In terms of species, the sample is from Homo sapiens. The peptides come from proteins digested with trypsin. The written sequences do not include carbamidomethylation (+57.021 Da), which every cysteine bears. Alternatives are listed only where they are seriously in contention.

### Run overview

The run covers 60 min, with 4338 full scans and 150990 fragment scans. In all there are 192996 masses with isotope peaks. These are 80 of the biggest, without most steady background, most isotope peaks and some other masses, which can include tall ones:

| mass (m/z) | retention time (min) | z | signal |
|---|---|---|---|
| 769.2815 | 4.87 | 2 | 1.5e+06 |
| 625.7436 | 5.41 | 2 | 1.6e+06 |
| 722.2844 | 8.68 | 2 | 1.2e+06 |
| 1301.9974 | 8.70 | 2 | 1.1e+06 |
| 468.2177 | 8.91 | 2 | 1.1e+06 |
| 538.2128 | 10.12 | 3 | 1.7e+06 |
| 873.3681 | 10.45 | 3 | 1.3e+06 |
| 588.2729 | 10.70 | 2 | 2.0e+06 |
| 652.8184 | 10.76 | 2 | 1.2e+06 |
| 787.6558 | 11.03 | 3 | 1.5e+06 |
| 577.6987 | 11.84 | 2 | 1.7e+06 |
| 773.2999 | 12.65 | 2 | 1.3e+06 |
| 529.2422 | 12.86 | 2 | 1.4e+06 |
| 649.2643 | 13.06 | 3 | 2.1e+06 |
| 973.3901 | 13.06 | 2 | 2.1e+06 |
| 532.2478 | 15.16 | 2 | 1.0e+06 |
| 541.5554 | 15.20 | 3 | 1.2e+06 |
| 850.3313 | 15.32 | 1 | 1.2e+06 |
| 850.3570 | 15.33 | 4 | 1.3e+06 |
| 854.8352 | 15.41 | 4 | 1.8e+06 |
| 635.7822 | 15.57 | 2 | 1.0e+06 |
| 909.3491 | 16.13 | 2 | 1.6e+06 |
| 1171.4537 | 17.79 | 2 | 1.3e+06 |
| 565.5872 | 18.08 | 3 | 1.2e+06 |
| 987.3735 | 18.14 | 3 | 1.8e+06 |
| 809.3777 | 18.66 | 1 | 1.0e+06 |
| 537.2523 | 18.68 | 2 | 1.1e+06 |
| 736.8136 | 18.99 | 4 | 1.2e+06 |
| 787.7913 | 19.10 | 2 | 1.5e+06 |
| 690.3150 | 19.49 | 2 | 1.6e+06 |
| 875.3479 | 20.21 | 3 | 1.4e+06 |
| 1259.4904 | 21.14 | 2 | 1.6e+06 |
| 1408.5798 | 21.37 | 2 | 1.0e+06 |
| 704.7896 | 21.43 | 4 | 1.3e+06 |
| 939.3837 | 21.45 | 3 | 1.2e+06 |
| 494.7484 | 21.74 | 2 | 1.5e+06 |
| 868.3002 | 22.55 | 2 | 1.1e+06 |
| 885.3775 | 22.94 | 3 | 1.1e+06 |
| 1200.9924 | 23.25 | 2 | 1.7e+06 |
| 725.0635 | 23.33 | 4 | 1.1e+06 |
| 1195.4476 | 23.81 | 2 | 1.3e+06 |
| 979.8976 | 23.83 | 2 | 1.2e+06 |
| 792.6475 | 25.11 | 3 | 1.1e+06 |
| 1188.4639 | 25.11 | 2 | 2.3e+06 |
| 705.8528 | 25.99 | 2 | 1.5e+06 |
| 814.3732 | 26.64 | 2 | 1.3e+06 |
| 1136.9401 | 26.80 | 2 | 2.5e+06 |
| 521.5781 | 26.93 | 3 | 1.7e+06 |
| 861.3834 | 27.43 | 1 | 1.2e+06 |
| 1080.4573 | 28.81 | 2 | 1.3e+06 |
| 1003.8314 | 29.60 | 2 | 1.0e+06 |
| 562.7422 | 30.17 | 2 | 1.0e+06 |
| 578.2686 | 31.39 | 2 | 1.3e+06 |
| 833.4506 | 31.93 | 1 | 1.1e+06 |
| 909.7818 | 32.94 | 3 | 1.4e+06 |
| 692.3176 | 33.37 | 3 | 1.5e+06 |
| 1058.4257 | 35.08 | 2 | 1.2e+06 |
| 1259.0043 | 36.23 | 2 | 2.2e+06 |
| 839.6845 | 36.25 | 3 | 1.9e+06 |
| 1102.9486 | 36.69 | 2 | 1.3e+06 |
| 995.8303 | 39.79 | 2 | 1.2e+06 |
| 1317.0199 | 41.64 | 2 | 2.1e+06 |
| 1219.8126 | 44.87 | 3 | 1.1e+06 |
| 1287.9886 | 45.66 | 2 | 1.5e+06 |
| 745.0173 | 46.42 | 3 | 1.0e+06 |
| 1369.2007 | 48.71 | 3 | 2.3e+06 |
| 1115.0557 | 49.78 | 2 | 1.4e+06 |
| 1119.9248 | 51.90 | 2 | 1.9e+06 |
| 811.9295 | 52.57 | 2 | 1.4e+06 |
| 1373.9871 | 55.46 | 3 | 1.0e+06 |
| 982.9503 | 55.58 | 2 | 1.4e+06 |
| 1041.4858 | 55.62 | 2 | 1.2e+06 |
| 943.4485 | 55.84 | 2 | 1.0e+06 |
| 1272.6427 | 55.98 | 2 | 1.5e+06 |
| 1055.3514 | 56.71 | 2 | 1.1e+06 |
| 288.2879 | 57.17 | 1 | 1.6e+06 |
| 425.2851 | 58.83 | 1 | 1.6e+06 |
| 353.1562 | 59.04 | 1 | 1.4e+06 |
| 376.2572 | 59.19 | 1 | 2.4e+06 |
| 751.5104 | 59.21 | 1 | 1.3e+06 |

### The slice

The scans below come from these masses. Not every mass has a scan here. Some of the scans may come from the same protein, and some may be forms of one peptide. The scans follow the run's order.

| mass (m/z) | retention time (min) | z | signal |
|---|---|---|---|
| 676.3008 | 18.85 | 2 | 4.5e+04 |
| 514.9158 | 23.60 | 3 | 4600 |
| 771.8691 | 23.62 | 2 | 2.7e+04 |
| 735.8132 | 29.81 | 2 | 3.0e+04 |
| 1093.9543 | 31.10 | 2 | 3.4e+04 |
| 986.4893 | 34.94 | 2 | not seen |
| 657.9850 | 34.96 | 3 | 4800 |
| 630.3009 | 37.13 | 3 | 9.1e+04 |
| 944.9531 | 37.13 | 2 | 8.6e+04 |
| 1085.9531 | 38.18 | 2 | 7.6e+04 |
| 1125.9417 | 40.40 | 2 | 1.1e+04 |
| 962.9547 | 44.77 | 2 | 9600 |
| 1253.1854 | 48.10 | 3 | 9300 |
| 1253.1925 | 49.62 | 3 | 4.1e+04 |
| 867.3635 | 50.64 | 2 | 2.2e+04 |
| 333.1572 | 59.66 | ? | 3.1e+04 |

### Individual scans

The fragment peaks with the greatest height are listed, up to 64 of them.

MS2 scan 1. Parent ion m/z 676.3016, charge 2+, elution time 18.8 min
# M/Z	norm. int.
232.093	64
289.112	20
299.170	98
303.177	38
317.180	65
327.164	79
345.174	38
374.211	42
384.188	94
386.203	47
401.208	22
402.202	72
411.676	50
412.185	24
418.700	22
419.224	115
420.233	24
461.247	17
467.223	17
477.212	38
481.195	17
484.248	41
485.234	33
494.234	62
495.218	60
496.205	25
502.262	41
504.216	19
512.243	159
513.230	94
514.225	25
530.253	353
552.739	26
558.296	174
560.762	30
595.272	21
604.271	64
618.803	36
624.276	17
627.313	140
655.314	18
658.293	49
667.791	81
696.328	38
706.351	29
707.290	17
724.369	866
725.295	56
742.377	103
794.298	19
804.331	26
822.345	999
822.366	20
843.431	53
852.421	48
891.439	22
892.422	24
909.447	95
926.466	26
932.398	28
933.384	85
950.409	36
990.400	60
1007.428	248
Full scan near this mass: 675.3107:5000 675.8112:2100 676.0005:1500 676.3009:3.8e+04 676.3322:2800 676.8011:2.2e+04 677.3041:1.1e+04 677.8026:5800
Proposed sequence: SGSLGQPS[Phospho]PSAQR - confident, 99%
Protein: Tensin-1 (TNS1, Q9HBL0)
What each peak is:
ion	m/z
y7	822.35
y7-98	724.37
b6	530.25
y9	1007.43
y5	558.30
b6-18	512.24
b7	627.31
int. LGQ	299.17
y9-98	909.45
b6-17	513.23
b5-18	384.19
y8-17	933.38
precursor-17^2	667.79
b4-18	327.16
b5	402.20
a4	317.18
b3	232.09
y11^2	604.27
y9-17	990.40
y9-18^2	495.22
y6	725.30
y7^2	411.68
y8-98	852.42
int. SLGQ	386.20
y3	374.21
a6	502.26
b4	345.17
b8-98	696.33
y2	303.18
y8	950.41
y10^2	560.76
y8-18	932.40
y7-18	804.33
y11-18^2	595.27
b8	794.30
y9^2	504.22
y12-17^2	624.28
y4	461.25
y6-18	707.29

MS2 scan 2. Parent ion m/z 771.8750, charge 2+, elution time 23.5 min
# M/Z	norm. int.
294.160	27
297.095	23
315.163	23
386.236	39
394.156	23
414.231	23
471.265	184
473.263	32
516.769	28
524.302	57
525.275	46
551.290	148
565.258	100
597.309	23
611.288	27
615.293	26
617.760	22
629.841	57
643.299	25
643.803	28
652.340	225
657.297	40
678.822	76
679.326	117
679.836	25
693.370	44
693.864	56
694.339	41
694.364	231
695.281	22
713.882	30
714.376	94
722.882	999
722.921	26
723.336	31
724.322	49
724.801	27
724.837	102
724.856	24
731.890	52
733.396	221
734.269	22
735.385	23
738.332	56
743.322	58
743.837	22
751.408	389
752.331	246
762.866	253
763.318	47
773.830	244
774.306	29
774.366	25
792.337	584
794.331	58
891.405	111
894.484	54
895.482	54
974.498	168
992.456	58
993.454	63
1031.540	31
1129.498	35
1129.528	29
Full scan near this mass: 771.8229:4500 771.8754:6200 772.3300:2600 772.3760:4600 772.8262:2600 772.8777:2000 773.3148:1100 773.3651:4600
Proposed sequence: SVAGVHTVPGS[Phospho]PQAR - confident, 99%
Protein: Tensin-1 (TNS1, Q9HBL0)
What each peak is:
ion	m/z
precursor-98^2	722.88
y7	792.34
b8	751.41
precursor-18^2	762.87
y7-98	694.36
b7	652.34
b8-18	733.40
y4	471.27
b11-98	974.50
b6	551.29
y13^2+i	679.33
y8	891.41
y10^2	565.26
y13^2	678.82
y9+i	993.45
y9	992.46
y13-98^2	629.84
y9-98+i	895.48
y9-98	894.48
a5	386.24
y10-98	1031.54
y12^2+i	643.80
y12^2	643.30
b4	315.16
b5	414.23
y6-98	597.31
y6	695.28

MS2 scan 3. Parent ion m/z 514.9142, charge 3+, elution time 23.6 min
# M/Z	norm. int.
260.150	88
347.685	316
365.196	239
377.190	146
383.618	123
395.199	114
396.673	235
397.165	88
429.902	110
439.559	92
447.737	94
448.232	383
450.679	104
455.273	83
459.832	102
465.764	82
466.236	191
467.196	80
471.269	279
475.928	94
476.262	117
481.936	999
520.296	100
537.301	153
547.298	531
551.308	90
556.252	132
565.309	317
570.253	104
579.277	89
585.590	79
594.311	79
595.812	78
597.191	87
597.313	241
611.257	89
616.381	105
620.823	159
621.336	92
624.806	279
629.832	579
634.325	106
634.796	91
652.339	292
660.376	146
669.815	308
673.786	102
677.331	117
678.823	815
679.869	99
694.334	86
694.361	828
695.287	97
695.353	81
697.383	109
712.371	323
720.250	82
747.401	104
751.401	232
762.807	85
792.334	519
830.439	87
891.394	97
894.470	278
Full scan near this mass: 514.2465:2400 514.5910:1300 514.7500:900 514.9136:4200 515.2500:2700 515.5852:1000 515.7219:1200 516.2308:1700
Same neutral mass as scan 2, in a different charge state and at about the same time. Recurring here: scan 2's b7, b8, y4, y6, y7, y8 and y13^2.
Proposed sequence: SVAGVHTVPGS[Phospho]PQAR - confident, 99%
Protein: Tensin-1 (TNS1, Q9HBL0)
What each peak is:
ion	m/z
y7-98	694.36
y13^2	678.82
y13-98^2	629.83
y7	792.33
y7-98^2	347.69
y13-18^2	669.82
b7	652.34
y4	471.27
y9-98	894.47
y6-98	597.31
y7^2	396.67
b8	751.40
y10-18^2	556.25
b7-18	634.33
y8	891.39
y6	695.29
y9-98^2	447.74
y12-17^2	634.80
b9-18	830.44
y12-98^2	594.31

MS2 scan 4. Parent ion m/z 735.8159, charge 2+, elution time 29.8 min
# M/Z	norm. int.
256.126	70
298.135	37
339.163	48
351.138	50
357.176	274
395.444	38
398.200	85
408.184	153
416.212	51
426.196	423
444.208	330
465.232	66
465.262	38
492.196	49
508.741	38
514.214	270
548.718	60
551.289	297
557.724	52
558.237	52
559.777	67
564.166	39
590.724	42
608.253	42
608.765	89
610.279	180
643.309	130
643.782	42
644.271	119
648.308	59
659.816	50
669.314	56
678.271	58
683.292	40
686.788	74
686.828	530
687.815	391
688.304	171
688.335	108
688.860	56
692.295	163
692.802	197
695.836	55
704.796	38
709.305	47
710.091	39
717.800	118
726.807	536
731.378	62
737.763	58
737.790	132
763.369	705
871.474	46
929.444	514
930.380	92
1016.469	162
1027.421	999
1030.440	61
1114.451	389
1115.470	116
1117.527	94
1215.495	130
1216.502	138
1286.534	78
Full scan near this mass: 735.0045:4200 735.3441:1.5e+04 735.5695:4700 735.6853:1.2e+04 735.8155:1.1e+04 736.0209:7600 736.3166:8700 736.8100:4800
Proposed sequence: SPATSPS[Phospho]PDSAAFR - confident, 99%
Protein: Tensin-1 (TNS1, Q9HBL0)
What each peak is:
ion	m/z
y9	1027.42
y7	763.37
precursor-18^2	726.81
precursor-98^2	686.83
y9-98	929.44
b5-18	426.20
y10	1114.45
b5	444.21
y5	551.29
b4	357.18
y9^2	514.21
y13^2+i	692.80
b7-98	610.28
y13^2	692.30
y10-98	1016.47
y11+i	1216.50
y11	1215.50
y13-98^2	643.31
y11-98	1117.53
y8	930.38
y12	1286.53
b3	256.13
y9-98^2	465.23
y10-18^2	548.72
y6-18	648.31
y10^2	557.72
a5	416.21
b4-18	339.16
y11^2	608.25
y12^2	643.78
y13-18^2	683.29
int. PS[Phospho]PDS	564.17
y10-98^2	508.74

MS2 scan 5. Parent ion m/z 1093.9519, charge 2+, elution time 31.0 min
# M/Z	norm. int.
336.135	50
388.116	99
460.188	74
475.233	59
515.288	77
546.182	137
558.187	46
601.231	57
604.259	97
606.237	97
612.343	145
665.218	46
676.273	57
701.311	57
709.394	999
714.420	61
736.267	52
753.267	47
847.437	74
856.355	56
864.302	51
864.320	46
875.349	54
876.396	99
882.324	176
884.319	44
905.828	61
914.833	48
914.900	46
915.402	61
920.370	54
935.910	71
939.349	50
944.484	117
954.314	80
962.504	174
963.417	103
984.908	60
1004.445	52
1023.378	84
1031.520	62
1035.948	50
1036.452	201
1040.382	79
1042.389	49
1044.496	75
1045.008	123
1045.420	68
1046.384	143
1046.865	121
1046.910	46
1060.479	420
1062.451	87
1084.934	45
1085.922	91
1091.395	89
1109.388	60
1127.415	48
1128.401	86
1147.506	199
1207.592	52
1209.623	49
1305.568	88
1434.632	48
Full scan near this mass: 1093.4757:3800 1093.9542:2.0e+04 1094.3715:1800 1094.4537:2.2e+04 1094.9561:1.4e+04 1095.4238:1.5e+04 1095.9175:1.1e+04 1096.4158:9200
Proposed sequence: EAFEEM[Oxidation]EGTSPSS[Phospho]PPPSGVR - fairly confident, 95%
Protein: Tensin-1 (TNS1, Q9HBL0)
What each peak is:
ion	m/z
y7	709.39
y10	1060.48
y11	1147.51
b7	882.32
y10-98	962.50
y6	612.34
y9	963.42
y8	876.40
b5	606.24
y13	1305.57
b9	1040.38
y5	515.29
y18-18^2	984.91
b10-18	1109.39
y17^2	920.37
y13-98	1207.59
b7-18	864.30
b8	939.35
y14	1434.63
b10	1127.42
b6	753.27
precursor-18^2	1084.93

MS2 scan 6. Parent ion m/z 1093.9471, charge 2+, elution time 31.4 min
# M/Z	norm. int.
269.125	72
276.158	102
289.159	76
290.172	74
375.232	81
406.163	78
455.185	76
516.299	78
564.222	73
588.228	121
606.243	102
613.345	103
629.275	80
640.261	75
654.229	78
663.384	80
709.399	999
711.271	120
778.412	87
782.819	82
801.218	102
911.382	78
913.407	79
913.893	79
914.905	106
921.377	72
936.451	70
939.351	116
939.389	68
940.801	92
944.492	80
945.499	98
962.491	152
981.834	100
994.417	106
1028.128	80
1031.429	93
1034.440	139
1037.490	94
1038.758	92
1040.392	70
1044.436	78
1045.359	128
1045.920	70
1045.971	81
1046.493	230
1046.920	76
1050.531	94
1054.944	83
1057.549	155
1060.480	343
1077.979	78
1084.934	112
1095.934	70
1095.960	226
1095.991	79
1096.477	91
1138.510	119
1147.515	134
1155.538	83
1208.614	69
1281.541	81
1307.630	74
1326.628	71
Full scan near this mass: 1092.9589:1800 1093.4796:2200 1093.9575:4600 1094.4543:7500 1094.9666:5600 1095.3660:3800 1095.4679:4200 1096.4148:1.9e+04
Same precursor as scan 5 and at about the same time. The peaks in common include that scan's b5, b8, b9, y7, y10 and y11.
Proposed sequence: EAFEEM[Oxidation]EGTSPSS[Phospho]PPPSGVR - fairly confident, 85%
Protein: Tensin-1 (TNS1, Q9HBL0)
What each peak is:
ion	m/z
y7	709.40
y10	1060.48
y11	1147.52
b5-18	588.23
b8	939.35
precursor-18^2	1084.93
b5	606.24
y8-98	778.41
y15-17^2	782.82
int. FEE	406.16
y17-18^2	911.38
b9	1040.39

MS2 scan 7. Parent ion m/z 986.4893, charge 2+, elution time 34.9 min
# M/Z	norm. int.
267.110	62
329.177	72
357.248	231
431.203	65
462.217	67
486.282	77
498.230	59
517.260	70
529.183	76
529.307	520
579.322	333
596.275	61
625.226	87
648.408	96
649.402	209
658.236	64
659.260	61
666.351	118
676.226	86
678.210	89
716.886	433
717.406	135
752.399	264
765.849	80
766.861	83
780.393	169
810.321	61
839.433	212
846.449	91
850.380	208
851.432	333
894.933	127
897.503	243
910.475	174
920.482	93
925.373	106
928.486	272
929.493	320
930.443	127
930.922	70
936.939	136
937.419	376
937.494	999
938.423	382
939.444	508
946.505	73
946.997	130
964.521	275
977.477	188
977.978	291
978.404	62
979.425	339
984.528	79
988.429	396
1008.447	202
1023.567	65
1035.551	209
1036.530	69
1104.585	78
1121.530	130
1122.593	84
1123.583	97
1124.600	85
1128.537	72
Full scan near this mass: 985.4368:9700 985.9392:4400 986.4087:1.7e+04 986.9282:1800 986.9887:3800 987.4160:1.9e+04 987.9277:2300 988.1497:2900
Proposed sequence: LASGLHSNAIASPGS[Phospho]PSLGR - confident, 98%
Protein: Tensin-1 (TNS1, Q9HBL0)
What each peak is:
ion	m/z
precursor-98^2	937.49
y5	529.31
y9+i	938.42
y9	937.42
b9	851.43
b6	579.32
precursor-17^2	977.98
b10	964.52
y8-98	752.40
y9-98	839.43
b11	1035.55
y8	850.38
y10	1008.45
precursor-18^2	977.48
y10-98	910.48
b8	780.39
y11	1121.53
b7	666.35
b12	1122.59
y15^2	765.85
b12-18	1104.59
b10-18	946.51
b4	329.18
y11-98	1023.57

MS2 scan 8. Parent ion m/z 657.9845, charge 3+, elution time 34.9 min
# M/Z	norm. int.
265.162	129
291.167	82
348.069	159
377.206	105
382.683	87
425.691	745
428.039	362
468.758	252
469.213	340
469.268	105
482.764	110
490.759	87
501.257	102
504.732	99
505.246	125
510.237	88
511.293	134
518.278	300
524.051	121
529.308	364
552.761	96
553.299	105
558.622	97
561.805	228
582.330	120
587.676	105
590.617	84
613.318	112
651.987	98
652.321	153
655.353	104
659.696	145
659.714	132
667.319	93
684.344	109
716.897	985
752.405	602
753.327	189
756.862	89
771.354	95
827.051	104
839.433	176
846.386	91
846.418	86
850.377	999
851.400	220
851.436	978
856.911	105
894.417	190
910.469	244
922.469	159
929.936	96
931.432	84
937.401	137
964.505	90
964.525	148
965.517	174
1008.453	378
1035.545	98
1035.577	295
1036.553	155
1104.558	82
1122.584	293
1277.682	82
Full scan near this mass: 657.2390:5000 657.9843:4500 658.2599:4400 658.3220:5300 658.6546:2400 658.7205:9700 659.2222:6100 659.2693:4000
The same neutral mass as scan 7, at another charge and at about the same time. Shared peaks include scan 7's b9, b10, b11, b12, y5, y8, y9 and y10.
Proposed sequence: LASGLHSNAIASPGS[Phospho]PSLGR - fairly confident, 90%
Protein: Tensin-1 (TNS1, Q9HBL0)
What each peak is:
ion	m/z
y8	850.38
b9	851.44
y8^2	425.69
y8-98	752.41
y10	1008.45
y5	529.31
y9^2	469.21
b11^2	518.28
b12	1122.58
y10-98	910.47
b12^2	561.81
y18^2	894.42
y7	753.33
y9-98	839.43
precursor-17^3	652.32
b10	964.53
y9	937.40
y5-18	511.29
y5^2	265.16
b10^2	482.76
y7-98	655.35
y10^2	504.73
precursor-18^3	651.99
b11	1035.55
y11-17^2	552.76
y19^2	929.94
y15-18^2	756.86
b12-18	1104.56

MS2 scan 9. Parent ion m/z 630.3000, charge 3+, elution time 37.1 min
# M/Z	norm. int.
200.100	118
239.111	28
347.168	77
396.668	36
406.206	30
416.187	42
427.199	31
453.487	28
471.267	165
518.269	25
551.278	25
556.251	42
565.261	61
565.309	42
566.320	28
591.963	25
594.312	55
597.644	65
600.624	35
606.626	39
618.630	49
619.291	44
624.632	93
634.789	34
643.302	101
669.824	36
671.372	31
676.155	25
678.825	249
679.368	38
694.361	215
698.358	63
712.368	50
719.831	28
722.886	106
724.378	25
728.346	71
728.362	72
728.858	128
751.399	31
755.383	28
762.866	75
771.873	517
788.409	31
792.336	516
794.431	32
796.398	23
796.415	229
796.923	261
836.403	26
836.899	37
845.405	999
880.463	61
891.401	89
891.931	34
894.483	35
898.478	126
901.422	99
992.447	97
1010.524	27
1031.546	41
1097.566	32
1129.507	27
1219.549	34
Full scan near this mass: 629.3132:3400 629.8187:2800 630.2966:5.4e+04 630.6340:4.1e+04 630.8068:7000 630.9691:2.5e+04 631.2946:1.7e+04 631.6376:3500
Against scan 2, this peptide measures about 346.14 Da heavier. The peaks in common include scan 2's y4, y7, y8, y9, y10^2, y12^2 and y13^2. Moved by the same mass: scan 2's b8 to 1097.57 (b11 here).
Proposed sequence: AQFSVAGVHTVPGS[Phospho]PQAR - confident, 99%
Protein: Tensin-1 (TNS1, Q9HBL0)
What each peak is:
ion	m/z
y16^2	845.41
y15^2	771.87
y7	792.34
y16-98^2+i	796.92
y13^2	678.83
y16-98^2	796.42
y7-98	694.36
y4	471.27
y14^2+i	728.86
b2	200.10
y15-98^2	722.89
y12^2	643.30
y9	992.45
precursor-17^3	624.63
y8	891.40
b3	347.17
y15-18^2	762.87
y14^2	728.36
precursor-98^3	597.64
y10^2	565.26
y12-98^2	594.31
b4-18	416.19
y10-18^2	556.25
y10-98	1031.55
y17^3	606.63
y14-98^2	679.37
y16-17^2	836.90
y13-18^2	669.82
y7^2	396.67
y9-98	894.48
y12-17^2	634.79
b11	1097.57
int. HT	239.11
y14-17^2	719.83
y10	1129.51
y16-18^2	836.40

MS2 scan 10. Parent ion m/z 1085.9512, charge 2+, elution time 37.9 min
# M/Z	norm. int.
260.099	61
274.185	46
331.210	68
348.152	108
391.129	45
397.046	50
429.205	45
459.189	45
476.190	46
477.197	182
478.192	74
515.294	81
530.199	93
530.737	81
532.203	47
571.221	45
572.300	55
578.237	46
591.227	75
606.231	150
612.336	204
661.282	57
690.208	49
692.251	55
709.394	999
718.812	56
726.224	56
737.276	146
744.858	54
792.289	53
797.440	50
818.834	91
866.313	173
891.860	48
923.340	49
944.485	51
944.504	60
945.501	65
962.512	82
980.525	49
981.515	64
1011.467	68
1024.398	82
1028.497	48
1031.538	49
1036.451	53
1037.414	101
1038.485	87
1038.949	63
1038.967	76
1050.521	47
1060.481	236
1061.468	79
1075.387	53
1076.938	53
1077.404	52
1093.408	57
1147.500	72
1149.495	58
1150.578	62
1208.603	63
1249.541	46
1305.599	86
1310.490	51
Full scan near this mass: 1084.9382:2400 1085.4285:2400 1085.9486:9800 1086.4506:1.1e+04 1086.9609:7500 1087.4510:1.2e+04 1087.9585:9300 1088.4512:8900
Compared with scan 6, the neutral mass is about 15.99 Da lighter. Recurring here: scan 6's b5, y7, y10 and y11. Moved by the same mass: that scan's b8 to 923.34, b9 to 1024.40.
Proposed sequence: EAFEEMEGTSPSS[Phospho]PPPSGVR - fairly confident, 85% / EAFEEMEGTSPS[Phospho]SPPPSGVR - doubtful, 10%
The peaks do not settle the modification site.
Protein: Tensin-1 (TNS1, Q9HBL0)
What each peak is, assuming the first:
ion	m/z
y7	709.39
y10	1060.48
y6	612.34
b4	477.20
b7	866.31
b5	606.23
b6	737.28
b3	348.15
y13	1305.60
y10-98	962.51
b9	1024.40
y5	515.29
y10^2	530.74
y11	1147.50
y3	331.21
y12-98	1150.58
b10-18	1093.41
precursor-18^2	1076.94
b8	923.34
y2	274.19
b4-18	459.19

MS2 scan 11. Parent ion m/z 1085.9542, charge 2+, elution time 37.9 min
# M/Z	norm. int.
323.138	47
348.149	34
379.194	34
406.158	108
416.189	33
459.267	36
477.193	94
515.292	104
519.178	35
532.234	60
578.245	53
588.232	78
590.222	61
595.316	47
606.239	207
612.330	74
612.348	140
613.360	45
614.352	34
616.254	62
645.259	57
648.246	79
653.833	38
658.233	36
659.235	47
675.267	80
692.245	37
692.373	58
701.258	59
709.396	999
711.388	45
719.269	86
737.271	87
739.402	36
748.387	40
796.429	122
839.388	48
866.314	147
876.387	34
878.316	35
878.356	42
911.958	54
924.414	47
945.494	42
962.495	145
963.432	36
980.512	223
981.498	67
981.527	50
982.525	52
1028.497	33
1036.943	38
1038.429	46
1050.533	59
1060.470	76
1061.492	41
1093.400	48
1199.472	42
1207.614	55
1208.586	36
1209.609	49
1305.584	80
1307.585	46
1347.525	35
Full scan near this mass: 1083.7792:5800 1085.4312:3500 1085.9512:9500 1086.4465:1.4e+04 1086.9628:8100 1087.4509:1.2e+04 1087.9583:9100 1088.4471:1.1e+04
The same precursor as scan 10 and at about the same time. A modification may sit on another residue here, which would move the fragments between the two sites. Recurring here: that scan's b4, b5, b6, b7, y5, y6, y7 and y13.
Proposed sequence: EAFEEMEGTS[Phospho]PSSPPPSGVR - leaning, 75% / EAFEEMEGT[Phospho]SPSSPPPSGVR - doubtful, 10% / EAFEEMEGTSPS[Phospho]SPPPSGVR - doubtful, 10%
The peaks do not settle the modification site.
Protein: Tensin-1 (TNS1, Q9HBL0)
What each peak is, assuming the first:
ion	m/z
y7	709.40
y10	980.51
b5	606.24
b7	866.31
y10-18	962.50
y6	612.35
y8	796.43
int. FEE	406.16
y5	515.29
b4	477.19
b6	737.27
b6-18	719.27
y13	1305.58
b5-18	588.23
y7-17	692.37
y13-98	1207.61
a5	578.25
b10-98	1093.40
y6-17	595.32
int. SPPP	379.19
b3	348.15

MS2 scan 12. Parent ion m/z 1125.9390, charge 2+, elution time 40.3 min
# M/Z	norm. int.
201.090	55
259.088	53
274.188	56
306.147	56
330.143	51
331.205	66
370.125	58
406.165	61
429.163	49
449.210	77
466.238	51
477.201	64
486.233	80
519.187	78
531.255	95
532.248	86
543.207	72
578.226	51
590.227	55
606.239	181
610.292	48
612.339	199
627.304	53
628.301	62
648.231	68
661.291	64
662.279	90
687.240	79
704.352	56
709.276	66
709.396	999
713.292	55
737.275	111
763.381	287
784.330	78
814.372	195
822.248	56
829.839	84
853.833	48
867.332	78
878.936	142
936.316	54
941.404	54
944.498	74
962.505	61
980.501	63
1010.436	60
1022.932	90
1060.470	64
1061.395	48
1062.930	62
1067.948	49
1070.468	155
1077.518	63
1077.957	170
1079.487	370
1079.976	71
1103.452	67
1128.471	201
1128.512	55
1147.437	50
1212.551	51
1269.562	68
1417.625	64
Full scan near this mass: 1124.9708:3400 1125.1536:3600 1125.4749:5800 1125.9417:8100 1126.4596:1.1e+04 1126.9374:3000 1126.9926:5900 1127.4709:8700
Relative to scan 10, this peptide measures about 79.98 Da heavier. The peaks in common include scan 10's b4, b5, b6, y2, y3, y6, y7 and y10.
Proposed sequence: EAFEEMEGTS[Phospho]PSS[Phospho]PPPSGVR - leaning, 70% / EAFEEMEGTS[Phospho]PS[Phospho]SPPPSGVR - doubtful, 10% / EAFEEMEGT[Phospho]SPSS[Phospho]PPPSGVR - doubtful, 10%
The peaks do not settle the modification site.
Protein: Tensin-1 (TNS1, Q9HBL0)
What each peak is, assuming the first:
ion	m/z
y7	709.40
y6	612.34
b5	606.24
b6	737.28
y3	331.21
b4	477.20
y10	1060.47
y10-98	962.51
y2	274.19
b2	201.09
b3-18	330.14
y19^2	1061.40

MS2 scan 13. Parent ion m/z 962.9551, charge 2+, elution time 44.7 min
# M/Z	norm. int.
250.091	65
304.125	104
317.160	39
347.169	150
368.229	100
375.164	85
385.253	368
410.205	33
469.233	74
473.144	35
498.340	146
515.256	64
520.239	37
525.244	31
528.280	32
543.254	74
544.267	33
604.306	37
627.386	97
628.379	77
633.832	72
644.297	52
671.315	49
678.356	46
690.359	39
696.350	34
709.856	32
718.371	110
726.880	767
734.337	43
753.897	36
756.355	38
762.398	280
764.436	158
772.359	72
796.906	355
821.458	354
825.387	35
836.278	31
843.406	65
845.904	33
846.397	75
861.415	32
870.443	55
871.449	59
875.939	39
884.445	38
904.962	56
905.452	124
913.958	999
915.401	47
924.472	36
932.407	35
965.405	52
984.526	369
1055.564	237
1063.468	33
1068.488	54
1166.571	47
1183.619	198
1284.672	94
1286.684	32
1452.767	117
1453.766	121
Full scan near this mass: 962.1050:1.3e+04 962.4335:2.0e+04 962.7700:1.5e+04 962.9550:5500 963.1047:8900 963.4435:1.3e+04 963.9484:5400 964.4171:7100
Proposed sequence: SFS[Phospho]APATQAYGHEIPLR - confident, 98%
Protein: Tensin-1 (TNS1, Q9HBL0)
What each peak is:
ion	m/z
precursor-98^2	913.96
y13^2	726.88
y8	984.53
y3	385.25
y15-98^2	796.91
y7	821.46
y14^2	762.40
y9	1055.56
y10	1183.62
y6	764.44
y4	498.34
y13+i	1453.77
y13	1452.77
y13-17^2	718.37
b3-98	304.13
y3-17	368.23
y5	627.39
y11	1284.67
b4-98	375.16
b6-98	543.25
b8-98	772.36
y11-18^2	633.83
b9-98	843.41
y16-98^2	870.44
b7-98	644.30
y12^2	678.36
y14-17^2	753.90
b4	473.14
y15^2	845.90
b11-98	1063.47
y9^2	528.28

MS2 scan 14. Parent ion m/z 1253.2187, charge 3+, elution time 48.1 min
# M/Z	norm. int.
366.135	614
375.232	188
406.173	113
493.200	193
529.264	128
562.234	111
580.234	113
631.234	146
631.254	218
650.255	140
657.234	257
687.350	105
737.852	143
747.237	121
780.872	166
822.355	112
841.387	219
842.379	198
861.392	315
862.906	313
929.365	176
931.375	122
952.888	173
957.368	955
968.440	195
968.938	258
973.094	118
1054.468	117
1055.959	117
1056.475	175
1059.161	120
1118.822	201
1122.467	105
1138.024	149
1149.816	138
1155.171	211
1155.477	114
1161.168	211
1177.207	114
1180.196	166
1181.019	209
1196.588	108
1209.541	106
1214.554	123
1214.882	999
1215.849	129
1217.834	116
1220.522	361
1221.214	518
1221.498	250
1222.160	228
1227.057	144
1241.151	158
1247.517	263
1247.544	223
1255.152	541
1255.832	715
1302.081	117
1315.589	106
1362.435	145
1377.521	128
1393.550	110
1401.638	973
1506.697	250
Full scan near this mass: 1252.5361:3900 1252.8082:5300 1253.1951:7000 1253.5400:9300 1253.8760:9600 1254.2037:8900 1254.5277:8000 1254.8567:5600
Proposed sequence: NYQSSS[Phospho]PLPTVGSSYSSPDYSLQHFSSSPESQAR - fairly confident, 85%
Protein: Tensin-1 (TNS1, Q9HBL0)
What each peak is:
ion	m/z
b8	957.37
y8	861.39
y17^2+i	968.94
precursor-17^3	1247.54
y17^2	968.44
b4	493.20
y14^2	780.87
y11-18	1214.55
b6	747.24
y24^2	1302.08
b10	1155.48
b3	406.17
b5	580.23
b5-18	562.23
y6	687.35

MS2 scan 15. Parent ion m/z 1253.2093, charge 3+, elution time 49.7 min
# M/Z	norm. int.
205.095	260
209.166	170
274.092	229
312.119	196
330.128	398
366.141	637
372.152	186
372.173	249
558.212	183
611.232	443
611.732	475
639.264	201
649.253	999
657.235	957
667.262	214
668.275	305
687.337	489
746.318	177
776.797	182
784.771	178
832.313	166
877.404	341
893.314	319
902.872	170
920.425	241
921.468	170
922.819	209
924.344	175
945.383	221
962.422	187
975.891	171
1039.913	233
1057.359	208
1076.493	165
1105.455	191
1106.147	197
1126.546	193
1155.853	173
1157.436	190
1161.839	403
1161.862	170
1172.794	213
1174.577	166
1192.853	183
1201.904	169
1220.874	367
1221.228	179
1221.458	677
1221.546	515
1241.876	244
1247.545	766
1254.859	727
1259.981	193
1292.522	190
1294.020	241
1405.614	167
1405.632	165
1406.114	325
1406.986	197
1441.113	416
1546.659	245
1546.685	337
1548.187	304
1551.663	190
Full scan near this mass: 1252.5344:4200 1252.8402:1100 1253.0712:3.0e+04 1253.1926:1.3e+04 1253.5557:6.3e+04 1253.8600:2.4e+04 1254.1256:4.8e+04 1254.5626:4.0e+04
Proposed sequence: NYQSSSPLPTVGSSYSSPDYSLQHFSSS[Phospho]PESQAR - doubtful, 30% / NYQSSSPLPTVGSSYSSPDYSLQHFS[Phospho]SSPESQAR - doubtful, 10% / NYQSSSPLPTVGSSYSSPDYSLQHFSS[Phospho]SPESQAR - doubtful, 10%
The peaks do not settle the modification site.
Protein: Tensin-1 (TNS1, Q9HBL0), if the peptide is right
What each peak is, assuming the first:
ion	m/z
b6-18	649.25
precursor-17^3	1247.55
y6	687.34
y26^2	1441.11
b8	877.40
b6	667.26
y10-18	1157.44
y23^2	1292.52
b15-17	1551.66
b7-18	746.32
y8-17	924.34
b11	1174.58
b14	1405.63

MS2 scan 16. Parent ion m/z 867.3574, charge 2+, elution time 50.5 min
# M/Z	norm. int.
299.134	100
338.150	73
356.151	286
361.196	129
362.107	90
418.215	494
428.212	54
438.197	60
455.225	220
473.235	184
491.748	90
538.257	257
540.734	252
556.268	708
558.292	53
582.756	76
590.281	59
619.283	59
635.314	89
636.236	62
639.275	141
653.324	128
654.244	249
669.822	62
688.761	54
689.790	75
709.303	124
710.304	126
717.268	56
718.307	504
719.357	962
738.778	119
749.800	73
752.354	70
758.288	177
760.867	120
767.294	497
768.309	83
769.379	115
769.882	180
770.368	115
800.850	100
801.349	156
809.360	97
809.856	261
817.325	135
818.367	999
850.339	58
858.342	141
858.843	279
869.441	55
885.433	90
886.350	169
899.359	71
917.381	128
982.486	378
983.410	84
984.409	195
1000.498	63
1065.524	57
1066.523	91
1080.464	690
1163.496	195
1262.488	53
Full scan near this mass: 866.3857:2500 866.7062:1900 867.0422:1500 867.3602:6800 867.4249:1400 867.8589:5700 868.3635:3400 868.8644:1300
Proposed sequence: TVGTNT[Phospho]PPS[Phospho]PGFGWR - fairly confident, 95%
Protein: Tensin-1 (TNS1, Q9HBL0)
What each peak is:
ion	m/z
precursor-98^2	818.37
y6	719.36
b6-98	556.27
y9	1080.46
y13-98^2	718.31
y13^2	767.29
y3	418.22
y9-98	982.49
precursor-17^2	858.84
y9^2	540.73
b6	654.24
b5-18	455.23
y10-98	1163.50
b5	473.24
y13-18^2	758.29
y7	886.35
y11-98^2	639.28
precursor-18^2	858.34
y2	361.20
b7-98	653.32
b9-98	917.38
y12^2	738.78
y8-98	885.43
int. PPS[Phospho]	362.11
y9-98^2	491.75
y8	983.41
y12-98^2	689.79
b6-18	636.24

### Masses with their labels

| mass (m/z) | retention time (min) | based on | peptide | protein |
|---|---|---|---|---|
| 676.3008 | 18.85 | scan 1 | SGSLGQPS[Phospho]PSAQR | TNS1 |
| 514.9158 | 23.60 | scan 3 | SVAGVHTVPGS[Phospho]PQAR | TNS1 |
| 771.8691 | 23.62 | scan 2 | SVAGVHTVPGS[Phospho]PQAR | TNS1 |
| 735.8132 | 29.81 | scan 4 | SPATSPS[Phospho]PDSAAFR | TNS1 |
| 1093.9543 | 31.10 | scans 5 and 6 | EAFEEM[Oxidation]EGTSPSS[Phospho]PPPSGVR | TNS1 |
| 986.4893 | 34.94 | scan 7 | LASGLHSNAIASPGS[Phospho]PSLGR | TNS1 |
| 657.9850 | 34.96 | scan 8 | LASGLHSNAIASPGS[Phospho]PSLGR | TNS1 |
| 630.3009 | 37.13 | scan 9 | AQFSVAGVHTVPGS[Phospho]PQAR | TNS1 |
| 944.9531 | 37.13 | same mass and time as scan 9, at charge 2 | AQFSVAGVHTVPGS[Phospho]PQAR | TNS1 |
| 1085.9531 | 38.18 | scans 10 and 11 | EAFEEMEGTSPSS[Phospho]PPPSGVR (site uncertain) | TNS1 |
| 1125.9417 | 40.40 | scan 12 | EAFEEMEGTS[Phospho]PSS[Phospho]PPPSGVR (site uncertain) | TNS1 |
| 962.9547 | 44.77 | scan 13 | SFS[Phospho]APATQAYGHEIPLR | TNS1 |
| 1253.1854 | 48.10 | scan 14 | NYQSSS[Phospho]PLPTVGSSYSSPDYSLQHFSSSPESQAR | TNS1 |
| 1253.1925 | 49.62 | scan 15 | NYQSSSPLPTVGSSYSSPDYSLQHFSSS[Phospho]PESQAR (only a guess) | TNS1, if the peptide is right |
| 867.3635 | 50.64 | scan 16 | TVGTNT[Phospho]PPS[Phospho]PGFGWR | TNS1 |
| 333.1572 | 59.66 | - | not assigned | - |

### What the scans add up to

- Scans 1, 2, 3, 4, 5, 6, 7, 8, 9, 10, 11, 12, 13, 14 and 16: 9 peptides of Tensin-1 (TNS1, Q9HBL0). These scans cover residues 1076-1095, 1150-1166, 1221-1285, 1288-1302, 1387-1406 and 1469-1482 of its 1839 residues. Scan 15 may belong here too.